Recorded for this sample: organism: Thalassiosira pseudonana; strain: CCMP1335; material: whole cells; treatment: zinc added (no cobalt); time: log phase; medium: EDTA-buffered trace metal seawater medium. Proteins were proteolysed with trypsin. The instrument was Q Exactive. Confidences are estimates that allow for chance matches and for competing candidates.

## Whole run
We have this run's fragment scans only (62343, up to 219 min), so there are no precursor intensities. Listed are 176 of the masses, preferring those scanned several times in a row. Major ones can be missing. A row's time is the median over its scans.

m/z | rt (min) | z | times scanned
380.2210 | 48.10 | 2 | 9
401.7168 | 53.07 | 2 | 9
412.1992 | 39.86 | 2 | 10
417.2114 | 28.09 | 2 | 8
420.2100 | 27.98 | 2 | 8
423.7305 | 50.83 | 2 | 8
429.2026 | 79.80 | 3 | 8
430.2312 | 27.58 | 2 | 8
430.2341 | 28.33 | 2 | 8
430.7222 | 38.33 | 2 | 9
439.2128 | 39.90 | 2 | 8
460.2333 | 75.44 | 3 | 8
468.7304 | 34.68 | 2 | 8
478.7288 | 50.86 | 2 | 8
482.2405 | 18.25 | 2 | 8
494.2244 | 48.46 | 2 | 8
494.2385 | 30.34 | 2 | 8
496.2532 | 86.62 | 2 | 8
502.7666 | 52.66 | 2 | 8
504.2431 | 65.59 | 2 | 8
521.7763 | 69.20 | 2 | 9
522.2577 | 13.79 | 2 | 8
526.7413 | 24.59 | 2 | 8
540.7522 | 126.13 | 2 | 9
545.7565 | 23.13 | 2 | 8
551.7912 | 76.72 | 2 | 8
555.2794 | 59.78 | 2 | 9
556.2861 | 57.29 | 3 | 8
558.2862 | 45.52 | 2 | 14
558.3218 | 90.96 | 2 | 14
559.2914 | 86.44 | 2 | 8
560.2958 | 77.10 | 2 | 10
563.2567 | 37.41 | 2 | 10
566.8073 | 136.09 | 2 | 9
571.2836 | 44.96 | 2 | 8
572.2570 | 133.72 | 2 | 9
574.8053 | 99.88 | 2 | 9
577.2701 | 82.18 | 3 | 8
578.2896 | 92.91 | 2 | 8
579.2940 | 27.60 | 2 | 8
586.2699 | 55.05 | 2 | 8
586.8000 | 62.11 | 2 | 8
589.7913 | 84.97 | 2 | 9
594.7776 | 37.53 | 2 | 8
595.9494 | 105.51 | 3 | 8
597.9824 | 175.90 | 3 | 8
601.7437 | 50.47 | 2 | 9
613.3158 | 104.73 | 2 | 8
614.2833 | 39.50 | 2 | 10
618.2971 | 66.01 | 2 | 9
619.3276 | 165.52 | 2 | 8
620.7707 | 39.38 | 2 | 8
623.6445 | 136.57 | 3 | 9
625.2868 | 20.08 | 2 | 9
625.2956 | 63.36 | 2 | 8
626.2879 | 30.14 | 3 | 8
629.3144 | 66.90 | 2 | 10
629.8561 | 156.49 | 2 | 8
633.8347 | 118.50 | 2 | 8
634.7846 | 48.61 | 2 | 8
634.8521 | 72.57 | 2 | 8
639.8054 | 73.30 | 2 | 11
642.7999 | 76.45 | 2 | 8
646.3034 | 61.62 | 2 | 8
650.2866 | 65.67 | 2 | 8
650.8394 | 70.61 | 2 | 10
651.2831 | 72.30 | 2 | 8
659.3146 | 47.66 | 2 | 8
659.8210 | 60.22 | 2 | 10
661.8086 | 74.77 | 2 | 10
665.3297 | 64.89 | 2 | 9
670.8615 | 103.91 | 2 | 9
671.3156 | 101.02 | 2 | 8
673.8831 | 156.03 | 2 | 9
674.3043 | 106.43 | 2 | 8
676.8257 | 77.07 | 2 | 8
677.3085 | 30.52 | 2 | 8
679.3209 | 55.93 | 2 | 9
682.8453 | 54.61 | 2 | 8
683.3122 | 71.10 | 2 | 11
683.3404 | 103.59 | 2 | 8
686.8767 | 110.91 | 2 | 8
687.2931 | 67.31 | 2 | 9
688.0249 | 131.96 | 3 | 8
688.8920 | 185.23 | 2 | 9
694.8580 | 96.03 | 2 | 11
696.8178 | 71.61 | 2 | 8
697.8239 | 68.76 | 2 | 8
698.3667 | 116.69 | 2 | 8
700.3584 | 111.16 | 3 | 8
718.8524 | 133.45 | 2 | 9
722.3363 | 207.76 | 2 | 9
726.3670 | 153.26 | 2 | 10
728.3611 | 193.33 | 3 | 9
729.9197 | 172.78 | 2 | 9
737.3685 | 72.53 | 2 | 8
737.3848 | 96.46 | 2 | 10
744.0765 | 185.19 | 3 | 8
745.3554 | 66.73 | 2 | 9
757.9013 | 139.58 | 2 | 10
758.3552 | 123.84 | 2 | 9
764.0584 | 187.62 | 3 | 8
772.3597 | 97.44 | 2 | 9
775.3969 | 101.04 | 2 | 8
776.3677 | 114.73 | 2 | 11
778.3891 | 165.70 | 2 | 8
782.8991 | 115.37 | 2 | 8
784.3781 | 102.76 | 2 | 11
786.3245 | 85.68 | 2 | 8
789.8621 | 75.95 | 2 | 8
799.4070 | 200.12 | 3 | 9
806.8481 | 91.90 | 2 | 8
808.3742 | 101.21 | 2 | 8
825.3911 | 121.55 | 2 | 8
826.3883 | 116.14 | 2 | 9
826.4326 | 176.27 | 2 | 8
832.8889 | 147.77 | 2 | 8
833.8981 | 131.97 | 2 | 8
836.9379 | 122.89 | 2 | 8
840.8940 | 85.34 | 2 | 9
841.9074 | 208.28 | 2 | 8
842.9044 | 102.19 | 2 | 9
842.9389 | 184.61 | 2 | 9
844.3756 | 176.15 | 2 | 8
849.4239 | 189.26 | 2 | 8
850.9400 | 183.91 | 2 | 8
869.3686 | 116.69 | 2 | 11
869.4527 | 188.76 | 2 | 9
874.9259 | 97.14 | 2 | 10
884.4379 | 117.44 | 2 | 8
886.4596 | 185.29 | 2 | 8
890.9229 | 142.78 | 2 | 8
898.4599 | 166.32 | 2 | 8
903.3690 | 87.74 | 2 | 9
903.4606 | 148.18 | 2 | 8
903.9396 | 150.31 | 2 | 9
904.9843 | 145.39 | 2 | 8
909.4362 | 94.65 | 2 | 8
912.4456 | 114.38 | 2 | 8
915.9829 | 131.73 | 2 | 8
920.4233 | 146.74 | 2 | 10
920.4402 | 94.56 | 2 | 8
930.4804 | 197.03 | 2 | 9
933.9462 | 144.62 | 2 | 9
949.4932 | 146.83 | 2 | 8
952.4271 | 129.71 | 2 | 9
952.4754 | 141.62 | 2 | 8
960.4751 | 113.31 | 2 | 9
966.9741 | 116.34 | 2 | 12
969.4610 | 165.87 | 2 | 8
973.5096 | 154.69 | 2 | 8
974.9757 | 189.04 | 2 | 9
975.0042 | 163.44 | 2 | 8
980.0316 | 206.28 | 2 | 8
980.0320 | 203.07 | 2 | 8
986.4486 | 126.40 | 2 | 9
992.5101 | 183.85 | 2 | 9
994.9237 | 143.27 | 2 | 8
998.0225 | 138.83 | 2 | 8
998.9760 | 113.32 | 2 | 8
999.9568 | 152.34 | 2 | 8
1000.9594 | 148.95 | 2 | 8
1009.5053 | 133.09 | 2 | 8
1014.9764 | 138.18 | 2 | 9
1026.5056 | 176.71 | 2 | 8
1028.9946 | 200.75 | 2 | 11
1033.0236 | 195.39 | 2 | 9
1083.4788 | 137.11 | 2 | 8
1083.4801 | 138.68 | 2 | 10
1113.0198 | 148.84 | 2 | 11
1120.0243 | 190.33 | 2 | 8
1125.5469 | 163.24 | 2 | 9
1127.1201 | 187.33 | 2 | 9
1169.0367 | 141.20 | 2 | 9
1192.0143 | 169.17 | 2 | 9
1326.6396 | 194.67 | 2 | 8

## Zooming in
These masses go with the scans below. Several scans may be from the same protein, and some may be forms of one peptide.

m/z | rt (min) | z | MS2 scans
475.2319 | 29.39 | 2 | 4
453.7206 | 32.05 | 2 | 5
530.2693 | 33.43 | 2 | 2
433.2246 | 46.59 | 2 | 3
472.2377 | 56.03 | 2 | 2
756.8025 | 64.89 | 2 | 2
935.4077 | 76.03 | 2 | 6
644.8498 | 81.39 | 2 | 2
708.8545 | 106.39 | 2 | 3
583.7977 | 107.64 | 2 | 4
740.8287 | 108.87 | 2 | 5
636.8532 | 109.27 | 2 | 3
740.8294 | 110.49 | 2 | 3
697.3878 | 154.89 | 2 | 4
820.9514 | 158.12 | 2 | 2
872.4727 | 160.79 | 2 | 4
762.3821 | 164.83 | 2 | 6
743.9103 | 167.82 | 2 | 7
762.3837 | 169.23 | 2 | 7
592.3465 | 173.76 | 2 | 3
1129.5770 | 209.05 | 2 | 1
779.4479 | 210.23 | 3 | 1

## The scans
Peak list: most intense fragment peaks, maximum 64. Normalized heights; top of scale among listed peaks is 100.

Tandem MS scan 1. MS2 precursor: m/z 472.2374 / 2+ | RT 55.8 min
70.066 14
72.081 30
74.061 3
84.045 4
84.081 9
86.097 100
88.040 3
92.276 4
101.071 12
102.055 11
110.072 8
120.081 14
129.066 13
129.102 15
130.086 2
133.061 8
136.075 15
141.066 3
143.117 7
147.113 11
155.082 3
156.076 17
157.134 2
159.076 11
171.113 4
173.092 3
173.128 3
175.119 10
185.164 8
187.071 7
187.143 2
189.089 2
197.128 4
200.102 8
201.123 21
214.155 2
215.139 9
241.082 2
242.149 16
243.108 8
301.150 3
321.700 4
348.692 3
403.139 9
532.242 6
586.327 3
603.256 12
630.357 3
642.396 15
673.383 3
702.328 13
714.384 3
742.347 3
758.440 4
Peak identities: 86.097 [imm(L/I)]; 72.081 [imm(V)]; 156.076 [y1]; 242.149 [b2]; 702.328 [y7]; 603.256 [y6]; 101.071 [a1]; 159.076 [internal-AS]; 243.108 [y2]; 110.072 [imm(H)]; 84.045 [imm(Q-NH3)]; 141.066 [internal-AS-H2O]; 214.155 [a2]
Ranked matches:
* QLVMAASSH - strong, 95%

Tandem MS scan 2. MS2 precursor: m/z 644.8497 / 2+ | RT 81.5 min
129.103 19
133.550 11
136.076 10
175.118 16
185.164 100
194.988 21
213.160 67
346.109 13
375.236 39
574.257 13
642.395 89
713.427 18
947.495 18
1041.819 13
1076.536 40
Peak identities: 185.164 [a2]; 642.395 [y6]; 213.160 [b2]; 1076.536 [y10]; 375.236 [y3]; 947.495 [y9]; 713.427 [y7]; 175.118 [y1]
Ranked matches:
* LVESM(ox)APGIISR - very strong, 99%

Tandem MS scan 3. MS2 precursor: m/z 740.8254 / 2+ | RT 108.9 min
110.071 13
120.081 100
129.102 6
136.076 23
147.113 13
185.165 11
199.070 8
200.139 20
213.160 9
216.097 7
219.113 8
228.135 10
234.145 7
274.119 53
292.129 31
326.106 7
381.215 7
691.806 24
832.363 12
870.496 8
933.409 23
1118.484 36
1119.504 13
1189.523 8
Peak identities: 120.081 [imm(F)]; 274.119 [b3-H2O]; 1118.484 [y10]; 292.129 [b3]; 933.409 [y8]; 147.113 [y1]; 832.363 [y7]; 219.113 [internal-FA]; 1189.523 [y11]; 234.145 [y2]; 381.215 [y3]; 129.102 [y1-H2O]
Ranked matches:
* GSFAGQTSGFC(cam)FSK - strong, 90%

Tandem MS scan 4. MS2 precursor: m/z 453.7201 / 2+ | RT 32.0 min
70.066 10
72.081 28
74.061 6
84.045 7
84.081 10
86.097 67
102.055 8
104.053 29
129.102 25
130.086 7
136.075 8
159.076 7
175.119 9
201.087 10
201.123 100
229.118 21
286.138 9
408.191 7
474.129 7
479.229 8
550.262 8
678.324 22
Peak identities: 201.123 [a2]; 86.097 [imm(L/I)]; 129.102 [y1-H2O]; 678.324 [y7]; 229.118 [b2]; 84.081 [imm(K-NH3)]; 286.138 [b3]; 550.262 [y5]; 479.229 [y4]; 130.086 [y1-NH3]; 408.191 [y3]; 74.061 [imm(T)]
Ranked matches:
* DLGAAAC(cam)TK - strong, 95%

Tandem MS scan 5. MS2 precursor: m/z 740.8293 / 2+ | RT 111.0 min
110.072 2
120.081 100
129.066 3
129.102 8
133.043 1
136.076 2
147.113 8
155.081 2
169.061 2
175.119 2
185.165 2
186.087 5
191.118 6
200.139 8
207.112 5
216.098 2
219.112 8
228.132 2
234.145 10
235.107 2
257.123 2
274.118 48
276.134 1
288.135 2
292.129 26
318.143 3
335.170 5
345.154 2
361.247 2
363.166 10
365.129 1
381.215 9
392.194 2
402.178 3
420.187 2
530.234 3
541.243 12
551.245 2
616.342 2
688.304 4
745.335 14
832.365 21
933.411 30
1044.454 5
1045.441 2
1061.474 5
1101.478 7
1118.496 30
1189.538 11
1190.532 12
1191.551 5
Same precursor as scan 3, but 2 min later. The peaks in common include scan 3's b3, y1, y2, y3, y7, y8, y10 and y11.
Peak identities: 120.081 [imm(F)]; 274.118 [b3-H2O]; 933.411 [y8]; 1118.496 [y10]; 292.129 [b3]; 832.365 [y7]; 745.335 [y6]; 1190.532 [y11 M+1]; 541.243 [y4]; 1189.538 [y11]; 234.145 [y2]; 363.166 [b4]; 381.215 [y3]; 147.113 [y1]; 219.112 [internal-FA]; 129.102 [y1-H2O]; 1101.478 [y10-NH3]; 191.118 [internal-FA-CO]; 335.170 [a4]; 1044.454 [y9-NH3]; 1061.474 [y9]; 207.112 [internal-SF-CO]; 186.087 [internal-GQ]; 688.304 [y5]; 129.066 [internal-AG]; 530.234 [b6-H2O]; 402.178 [b5-H2O]; 257.123 [internal-AGQ]; 551.245 [y10-NH3 2+]; 420.187 [b5]; 345.154 [b4-H2O]; 235.107 [internal-SF]; 392.194 [a5]; 276.134 [internal-FAG]; 133.043 [imm(C(cam))]; 365.129 [internal-GFC(cam)]
Ranked matches:
* GSFAGQTSGFC(cam)FSK - very strong, 99%

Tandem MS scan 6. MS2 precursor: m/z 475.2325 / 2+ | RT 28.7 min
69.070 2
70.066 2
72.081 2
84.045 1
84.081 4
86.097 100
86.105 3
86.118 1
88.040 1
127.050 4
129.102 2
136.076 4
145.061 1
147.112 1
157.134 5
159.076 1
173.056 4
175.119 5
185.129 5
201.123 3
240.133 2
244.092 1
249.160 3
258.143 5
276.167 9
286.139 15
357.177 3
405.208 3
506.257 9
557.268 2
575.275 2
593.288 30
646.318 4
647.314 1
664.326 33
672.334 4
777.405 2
Peak identities: 86.097 [imm(L/I)]; 664.326 [y6]; 593.288 [y5]; 286.139 [b3]; 506.257 [y4]; 276.167 [y2]; 185.129 [internal-IA]; 258.143 [a3]; 175.119 [y1]; 157.134 [internal-IA-CO]; 173.056 [b2]; 646.318 [y6-H2O]; 357.177 [b4]; 405.208 [y3]; 777.405 [y7]; 575.275 [y5-H2O]; 145.061 [a2]; 84.045 [imm(E-H2O)]; 88.040 [imm(D)]; 159.076 [internal-AS]
Ranked matches:
* GDIASTETR - very strong, 99%

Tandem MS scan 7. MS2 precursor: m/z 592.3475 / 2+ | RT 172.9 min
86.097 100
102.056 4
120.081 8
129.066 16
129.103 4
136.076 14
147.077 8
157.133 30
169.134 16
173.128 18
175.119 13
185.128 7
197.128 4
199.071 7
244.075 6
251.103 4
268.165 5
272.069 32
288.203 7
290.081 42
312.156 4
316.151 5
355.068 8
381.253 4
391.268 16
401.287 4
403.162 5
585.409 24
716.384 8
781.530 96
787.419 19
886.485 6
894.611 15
Peak identities: 86.097 [imm(L/I)]; 781.530 [y7]; 290.081 [b2]; 272.069 [b2-H2O]; 157.133 [internal-AI-CO]; 585.409 [y5]; 391.268 [y7 2+]; 169.134 [internal-PV-CO]; 894.611 [y8]; 175.119 [y1]; 288.203 [y2]; 185.128 [internal-AI]; 403.162 [b3]; 268.165 [internal-PVA]; 197.128 [internal-PV]; 102.056 [a1]; 401.287 [y3]; 381.253 [internal-LPVA]
Ranked matches:
* EC(cam)LPVAIILR - very strong, 99%

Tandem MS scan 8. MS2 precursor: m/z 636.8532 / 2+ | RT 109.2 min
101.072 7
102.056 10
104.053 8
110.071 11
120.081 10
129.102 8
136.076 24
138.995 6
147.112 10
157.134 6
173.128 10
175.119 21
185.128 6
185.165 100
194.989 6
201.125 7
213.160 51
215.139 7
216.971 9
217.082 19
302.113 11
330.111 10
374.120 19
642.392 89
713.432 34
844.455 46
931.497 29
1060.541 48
Relative to scan 2, this peptide measures about 15.99 Da lighter. Shared peaks include scan 2's b2, y1, y6 and y7. Shifted by that mass: scan 2's y9 to 931.497, y10 to 1060.541.
Peak identities: 185.165 [a2]; 642.392 [y6]; 213.160 [b2]; 1060.541 [y10]; 844.455 [y8]; 713.432 [y7]; 931.497 [y9]; 175.119 [y1]; 217.082 [internal-ES]; 173.128 [internal-IS-CO]; 102.056 [imm(E)]; 104.053 [imm(M)]; 201.125 [internal-IS]
Ranked matches:
* LVESMAPGIISR - very strong, 99%

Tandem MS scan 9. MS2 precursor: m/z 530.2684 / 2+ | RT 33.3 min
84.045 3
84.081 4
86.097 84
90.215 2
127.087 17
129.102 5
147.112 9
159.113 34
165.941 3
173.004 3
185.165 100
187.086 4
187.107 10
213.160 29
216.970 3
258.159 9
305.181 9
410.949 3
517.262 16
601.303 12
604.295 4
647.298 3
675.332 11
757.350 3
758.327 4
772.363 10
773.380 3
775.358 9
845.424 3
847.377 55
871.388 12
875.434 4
Peak identities: 185.165 [a2]; 86.097 [imm(L/I)]; 847.377 [y9]; 213.160 [b2]; 517.262 [y5]; 675.332 [y7]; 305.181 [y3]; 147.112 [y1]; 129.102 [y1-H2O]; 604.295 [y6]; 84.081 [imm(K-NH3)]
Ranked matches:
* VIGDASPDASK - very strong, 99%

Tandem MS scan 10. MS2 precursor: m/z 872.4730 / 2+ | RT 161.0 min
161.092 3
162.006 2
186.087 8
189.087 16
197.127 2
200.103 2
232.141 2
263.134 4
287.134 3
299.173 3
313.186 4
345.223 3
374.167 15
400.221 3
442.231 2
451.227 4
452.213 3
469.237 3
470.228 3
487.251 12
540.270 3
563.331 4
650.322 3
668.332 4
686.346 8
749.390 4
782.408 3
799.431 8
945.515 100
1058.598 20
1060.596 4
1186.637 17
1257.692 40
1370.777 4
Peak identities: 945.515 [y9]; 1257.692 [y12]; 1058.598 [y10]; 189.087 [b2]; 374.167 [b4]; 487.251 [b5]; 186.087 [internal-GQ]; 799.431 [b8]; 686.346 [b7]; 313.186 [internal-QIA]; 563.331 [y5]; 1370.777 [y13]; 749.390 [y7]; 668.332 [b7-H2O]; 470.228 [b5-NH3]; 469.237 [b5-H2O]; 299.173 [internal-GQI]; 161.092 [a2]; 782.408 [b8-NH3]; 287.134 [internal-TGQ]; 400.221 [internal-TGQI]; 345.223 [y3]; 232.141 [y2]; 200.103 [internal-AQ]; 197.127 [internal-PV]
Ranked matches:
* STGQIAQIPVGEAFLGR - very strong, 99%

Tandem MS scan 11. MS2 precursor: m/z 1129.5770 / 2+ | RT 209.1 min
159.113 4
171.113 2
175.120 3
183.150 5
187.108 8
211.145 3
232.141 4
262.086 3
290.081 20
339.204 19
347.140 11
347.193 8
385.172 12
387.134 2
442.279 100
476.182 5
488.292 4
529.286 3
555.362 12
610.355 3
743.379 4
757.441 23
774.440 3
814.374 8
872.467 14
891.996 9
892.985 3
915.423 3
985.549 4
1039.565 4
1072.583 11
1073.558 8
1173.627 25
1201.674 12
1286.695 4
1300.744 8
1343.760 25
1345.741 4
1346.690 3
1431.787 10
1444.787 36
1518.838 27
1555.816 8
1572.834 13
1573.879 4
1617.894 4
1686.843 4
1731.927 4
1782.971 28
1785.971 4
Peak identities: 442.279 [y4]; 1444.787 [y14]; 1782.971 [y17]; 1173.627 [y11]; 757.441 [y7]; 290.081 [internal-C(cam)E]; 339.204 [internal-PLQ]; 872.467 [y8]; 1572.834 [y15]; 555.362 [y5]; 347.140 [b3]; 1072.583 [y10]; 891.996 [y17 2+]; 1555.816 [y15-NH3]; 187.108 [b2]; 814.374 [b7]; 183.150 [internal-PL-CO]; 476.182 [b4]; 232.141 [y2]; 159.113 [a2]; 985.549 [y9]; 915.423 [b8]; 262.086 [internal-C(cam)E-CO]; 175.120 [y1]; 610.355 [internal-PLQTGI]; 211.145 [internal-PL]; 387.134 [internal-C(cam)EP]; 171.113 [internal-GI]
Ranked matches:
* SVC(cam)EPLQTGITSIDAMIPIGR - very strong, 99%

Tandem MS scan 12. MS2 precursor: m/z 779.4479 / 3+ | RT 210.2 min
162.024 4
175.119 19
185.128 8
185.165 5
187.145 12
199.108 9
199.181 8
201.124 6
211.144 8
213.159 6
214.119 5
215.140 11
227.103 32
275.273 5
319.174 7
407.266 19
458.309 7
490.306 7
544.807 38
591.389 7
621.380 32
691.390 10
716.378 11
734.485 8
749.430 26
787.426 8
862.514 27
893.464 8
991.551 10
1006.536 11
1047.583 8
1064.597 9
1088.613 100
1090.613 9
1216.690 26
Peak identities: 1088.613 [y9]; 544.807 [y9 2+]; 227.103 [internal-EP]; 621.380 [y5]; 862.514 [y7]; 749.430 [y6]; 175.119 [y1]; 407.266 [internal-PPLV]; 187.145 [internal-TL-CO]; 215.140 [internal-TL]; 991.551 [y8]; 199.108 [internal-EP-CO]; 211.144 [internal-PL]; 185.128 [b2]; 591.389 [b6]; 458.309 [y4]; 201.124 [internal-VT]; 213.159 [internal-LV]; 185.165 [internal-LV-CO]
Ranked matches:
* LAPPLVTLLNSEPEIQYVALR - strong, 90%

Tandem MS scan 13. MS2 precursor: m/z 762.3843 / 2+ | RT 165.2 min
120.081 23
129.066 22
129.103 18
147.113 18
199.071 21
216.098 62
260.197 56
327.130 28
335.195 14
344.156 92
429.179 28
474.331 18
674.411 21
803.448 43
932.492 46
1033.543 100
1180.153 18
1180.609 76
Peak identities: 1033.543 [y9]; 344.156 [b3]; 1180.609 [y10]; 216.098 [b2]; 260.197 [y2]; 932.492 [y8]; 803.448 [y7]; 327.130 [b3-NH3]; 120.081 [imm(F)]; 674.411 [y6]; 199.071 [b2-NH3]; 147.113 [y1]; 474.331 [y4]; 129.103 [y1-H2O]
Ranked matches:
* TNQFTEEAETLLK - very strong, 99%

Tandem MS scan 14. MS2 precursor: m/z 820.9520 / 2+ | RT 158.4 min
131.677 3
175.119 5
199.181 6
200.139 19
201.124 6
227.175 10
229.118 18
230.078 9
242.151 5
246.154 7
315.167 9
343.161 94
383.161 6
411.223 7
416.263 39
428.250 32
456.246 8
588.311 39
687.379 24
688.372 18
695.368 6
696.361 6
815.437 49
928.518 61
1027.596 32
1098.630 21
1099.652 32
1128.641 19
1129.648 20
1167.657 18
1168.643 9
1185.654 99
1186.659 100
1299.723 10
Peak identities: 1186.659 [y12 M+1]; 1185.654 [y12]; 343.161 [b3]; 928.518 [y9]; 815.437 [y8]; 416.263 [y4]; 588.311 [y6]; 428.250 [a4]; 1027.596 [y10]; 687.379 [y7]; 1129.648 [y11 M+1]; 1128.641 [y11]; 1167.657 [y12-H2O]; 229.118 [b2]; 230.078 [internal-DN]; 315.167 [a3]; 1168.643 [y12-NH3]; 456.246 [b4]; 246.154 [y2]; 696.361 [b7-NH3]; 695.368 [b7-H2O]; 201.124 [a2]; 175.119 [y1]; 242.151 [internal-LQ]
Ranked matches:
* IDNIGTVLQVGDGIAR - very strong, 99%

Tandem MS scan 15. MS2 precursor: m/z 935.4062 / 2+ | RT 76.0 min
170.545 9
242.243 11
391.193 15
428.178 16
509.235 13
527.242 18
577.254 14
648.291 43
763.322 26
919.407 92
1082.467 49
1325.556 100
Peak identities: 1325.556 [y12]; 919.407 [y9]; 1082.467 [y10]; 648.291 [y6]; 763.322 [y7]; 527.242 [b6-H2O]; 428.178 [b5-H2O]; 391.193 [y3]; 577.254 [y5]
Ranked matches:
* GETGTVNEYGVDAADESR - strong, 90%

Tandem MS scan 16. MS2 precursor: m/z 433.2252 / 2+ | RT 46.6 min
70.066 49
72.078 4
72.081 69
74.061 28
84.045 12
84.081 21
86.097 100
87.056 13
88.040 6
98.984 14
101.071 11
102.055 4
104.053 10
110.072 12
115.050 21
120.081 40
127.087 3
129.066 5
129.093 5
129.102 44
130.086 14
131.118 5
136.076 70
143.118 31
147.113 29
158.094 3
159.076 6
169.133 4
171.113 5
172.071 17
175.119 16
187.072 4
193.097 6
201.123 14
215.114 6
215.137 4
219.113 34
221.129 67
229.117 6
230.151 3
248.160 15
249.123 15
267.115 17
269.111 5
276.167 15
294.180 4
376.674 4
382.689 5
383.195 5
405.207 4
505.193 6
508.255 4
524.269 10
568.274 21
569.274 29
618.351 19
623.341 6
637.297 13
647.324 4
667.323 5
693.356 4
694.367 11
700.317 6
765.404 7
Peak identities: 72.081 [imm(V)]; 129.102 [y1-H2O]; 120.081 [imm(F)]; 147.113 [y1]; 74.061 [imm(T)]; 115.050 [b2]; 84.081 [imm(K-NH3)]; 172.071 [b3]; 130.086 [y1-NH3]; 87.056 [a2]; 84.045 [imm(E-H2O)]; 694.367 [y6]; 524.269 [y4]; 623.341 [y5]; 294.180 [y2]; 102.055 [imm(E)]
Ranked matches:
* GGGAVETFK - very strong, 99%

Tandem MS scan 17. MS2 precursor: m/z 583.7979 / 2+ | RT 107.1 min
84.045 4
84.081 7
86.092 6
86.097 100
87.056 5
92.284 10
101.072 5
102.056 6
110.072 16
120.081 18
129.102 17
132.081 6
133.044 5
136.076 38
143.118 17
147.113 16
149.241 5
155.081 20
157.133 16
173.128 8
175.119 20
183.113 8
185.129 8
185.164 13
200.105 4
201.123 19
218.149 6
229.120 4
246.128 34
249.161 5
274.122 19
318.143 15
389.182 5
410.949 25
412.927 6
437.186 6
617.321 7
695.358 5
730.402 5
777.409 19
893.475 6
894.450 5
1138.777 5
Peak identities: 86.097 [imm(L/I)]; 136.076 [imm(Y)]; 246.128 [a2]; 201.123 [y2-NH3]; 274.122 [b2]; 129.102 [y1-H2O]; 147.113 [y1]; 617.321 [y6]; 84.081 [imm(K-NH3)]; 893.475 [y8]; 218.149 [y2]; 437.186 [b3]; 730.402 [y7]; 133.044 [a1]; 87.056 [imm(N)]; 229.120 [internal-ID]
Ranked matches:
* C(cam)LYLGNIDAK - moderate, 65%
* C(cam)IYLGNIDAK - very weak, 30%

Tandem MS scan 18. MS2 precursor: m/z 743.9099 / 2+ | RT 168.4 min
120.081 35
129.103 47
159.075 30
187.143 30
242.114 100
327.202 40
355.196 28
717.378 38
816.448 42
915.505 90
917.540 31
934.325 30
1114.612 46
Peak identities: 242.114 [b3-H2O]; 915.505 [y8]; 129.103 [y1-H2O]; 1114.612 [y10]; 816.448 [y7]; 327.202 [internal-QVV]; 717.378 [y6]; 159.075 [b2]; 355.196 [b4-H2O]
Ranked matches:
* ASTIAQVVNVLDEK - strong, 90%

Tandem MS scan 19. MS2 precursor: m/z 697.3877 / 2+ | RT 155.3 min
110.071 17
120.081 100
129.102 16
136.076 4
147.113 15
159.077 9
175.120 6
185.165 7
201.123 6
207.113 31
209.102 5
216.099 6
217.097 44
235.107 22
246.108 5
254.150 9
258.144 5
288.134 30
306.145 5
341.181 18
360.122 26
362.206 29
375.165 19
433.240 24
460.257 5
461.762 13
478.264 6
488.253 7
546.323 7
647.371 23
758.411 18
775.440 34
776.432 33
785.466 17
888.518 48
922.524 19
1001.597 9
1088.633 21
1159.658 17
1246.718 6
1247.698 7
Peak identities: 120.081 [imm(F)]; 888.518 [y8]; 217.097 [b2-H2O]; 775.440 [y7]; 207.113 [a2]; 288.134 [b3-H2O]; 362.206 [y3]; 433.240 [y4]; 647.371 [y6]; 235.107 [b2]; 1088.633 [y10]; 375.165 [b4-H2O]; 758.411 [y7-NH3]; 1159.658 [y11]; 129.102 [y1-H2O]; 147.113 [y1]; 159.077 [internal-SA]; 1001.597 [y9]; 488.253 [b5-H2O]; 546.323 [y5]; 201.123 [internal-SL]; 216.099 [internal-SQ]; 258.144 [y2-NH3]; 306.145 [b3]; 246.108 [internal-SAS]
Ranked matches:
* FSASLIQTLASQK - very strong, 99%

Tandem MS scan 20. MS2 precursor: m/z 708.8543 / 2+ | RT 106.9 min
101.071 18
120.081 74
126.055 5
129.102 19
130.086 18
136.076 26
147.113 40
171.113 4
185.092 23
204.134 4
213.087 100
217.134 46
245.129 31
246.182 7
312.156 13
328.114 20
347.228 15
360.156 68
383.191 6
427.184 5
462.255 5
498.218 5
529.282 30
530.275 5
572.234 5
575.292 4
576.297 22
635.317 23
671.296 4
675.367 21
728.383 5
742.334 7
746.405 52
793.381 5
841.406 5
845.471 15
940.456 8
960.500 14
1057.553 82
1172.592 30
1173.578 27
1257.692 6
Peak identities: 213.087 [internal-PD]; 1057.553 [y10]; 120.081 [imm(F)]; 360.156 [b3]; 746.405 [y7]; 217.134 [a2]; 147.113 [y1]; 245.129 [b2]; 529.282 [y10 2+]; 1172.592 [y11]; 185.092 [internal-PD-CO]; 635.317 [y12 2+]; 576.297 [y5]; 675.367 [y6]; 328.114 [internal-DPD]; 129.102 [y1-H2O]; 130.086 [y1-NH3]; 845.471 [y8]; 347.228 [y3]; 960.500 [y9]; 312.156 [internal-PDV]; 246.182 [y2]; 742.334 [b7]; 383.191 [internal-PDVA]; 427.184 [internal-DPDV]; 462.255 [y4]; 572.234 [b5]; 728.383 [y7-H2O]; 841.406 [b8]; 671.296 [b6]; 171.113 [internal-VA]
Ranked matches:
* FPDPDVAVNDTVK - very strong, 99%

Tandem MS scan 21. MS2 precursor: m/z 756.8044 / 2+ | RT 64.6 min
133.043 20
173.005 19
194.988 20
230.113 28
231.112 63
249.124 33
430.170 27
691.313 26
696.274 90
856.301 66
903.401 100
Peak identities: 696.274 [y6]; 856.301 [y7]; 230.113 [b2]; 133.043 [imm(C(cam))]
Ranked matches:
* TQC(cam)GPLC(cam)PPEGC(cam)H - strong, 90%

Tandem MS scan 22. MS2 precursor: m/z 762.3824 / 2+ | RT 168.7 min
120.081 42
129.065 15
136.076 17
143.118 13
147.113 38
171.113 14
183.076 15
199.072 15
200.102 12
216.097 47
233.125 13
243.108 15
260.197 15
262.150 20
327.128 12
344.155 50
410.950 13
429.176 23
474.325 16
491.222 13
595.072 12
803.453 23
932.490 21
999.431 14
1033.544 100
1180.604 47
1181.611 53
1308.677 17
Same precursor as scan 13, but 4 min later. Shared peaks include that scan's b3, y1, y2, y4, y7, y8, y9 and y10.
Peak identities: 1033.544 [y9]; 1181.611 [y10 M+1]; 344.155 [b3]; 216.097 [b2]; 1180.604 [y10]; 120.081 [imm(F)]; 147.113 [y1]; 803.453 [y7]; 932.490 [y8]; 1308.677 [y11]; 474.325 [y4]; 260.197 [y2]; 243.108 [internal-NQ]; 199.072 [b2-NH3]; 491.222 [b4]; 327.128 [b3-NH3]
Ranked matches:
* TNQFTEEAETLLK - very strong, 99%

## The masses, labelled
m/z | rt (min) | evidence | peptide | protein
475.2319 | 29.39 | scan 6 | GDIASTETR | atpA
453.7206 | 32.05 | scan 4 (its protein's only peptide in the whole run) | DLGAAAC(cam)TK | H/ACA ribonucleoprotein complex subunit 2 (B8CCB5) (rests on one peptide)
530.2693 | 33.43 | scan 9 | VIGDASPDASK | Trx-f
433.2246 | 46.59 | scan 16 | GGGAVETFK | Mitochondrial carrier protein (B8CG34)
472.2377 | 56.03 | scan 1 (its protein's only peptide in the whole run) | QLVMAASSH | Uncharacterized protein (A0AAD3D6W7) (rests on one peptide)
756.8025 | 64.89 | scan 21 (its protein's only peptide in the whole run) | TQC(cam)GPLC(cam)PPEGC(cam)H | SCP domain-containing protein (B8BQN4) (rests on one peptide)
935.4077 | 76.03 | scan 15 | GETGTVNEYGVDAADESR | GMD1
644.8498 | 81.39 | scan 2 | LVESM(ox)APGIISR | atpA
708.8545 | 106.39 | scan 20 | FPDPDVAVNDTVK | RS4
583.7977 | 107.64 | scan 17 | C(cam)LYLGNIDAK (I or L uncertain) | GMD1
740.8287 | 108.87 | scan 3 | GSFAGQTSGFC(cam)FSK | Uncharacterized protein (B8C872)
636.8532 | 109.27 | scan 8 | LVESMAPGIISR | atpA
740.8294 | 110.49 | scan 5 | GSFAGQTSGFC(cam)FSK | Uncharacterized protein (B8C872)
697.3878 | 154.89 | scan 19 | FSASLIQTLASQK | atpA
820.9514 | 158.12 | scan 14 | IDNIGTVLQVGDGIAR | atpA
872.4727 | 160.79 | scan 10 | STGQIAQIPVGEAFLGR | atpA
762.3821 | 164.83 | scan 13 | TNQFTEEAETLLK | atpA
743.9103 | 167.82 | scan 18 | ASTIAQVVNVLDEK | atpA
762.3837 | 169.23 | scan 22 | TNQFTEEAETLLK | atpA
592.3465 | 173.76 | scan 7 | EC(cam)LPVAIILR | RS4
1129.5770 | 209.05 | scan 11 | SVC(cam)EPLQTGITSIDAMIPIGR | atpA
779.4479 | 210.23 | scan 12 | LAPPLVTLLNSEPEIQYVALR | APB1

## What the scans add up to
- Scans 2, 6, 8, 10, 11, 13, 14, 18, 19 and 22: 8 peptides of ATP synthase subunit alpha, chloroplastic (atpA, A0T0P4, Thalassiosira pseudonana). These scans cover residues 26-41, 91-107, 120-140, 142-162, 203-216, 457-469 and 478-490 of its 503 residues.
- Scans 7 and 20: 2 peptides of 40S ribosomal protein S4 (RS4, B8BVV7, Thalassiosira pseudonana). These scans cover residues 40-49 and 149-161 of its 261 residues.
- Scans 15 and 17: 2 peptides of GDP-mannose 4,6-dehydratase (GMD1, B8C1P6, Thalassiosira pseudonana). These scans cover residues 217-226 and 280-297 of its 361 residues.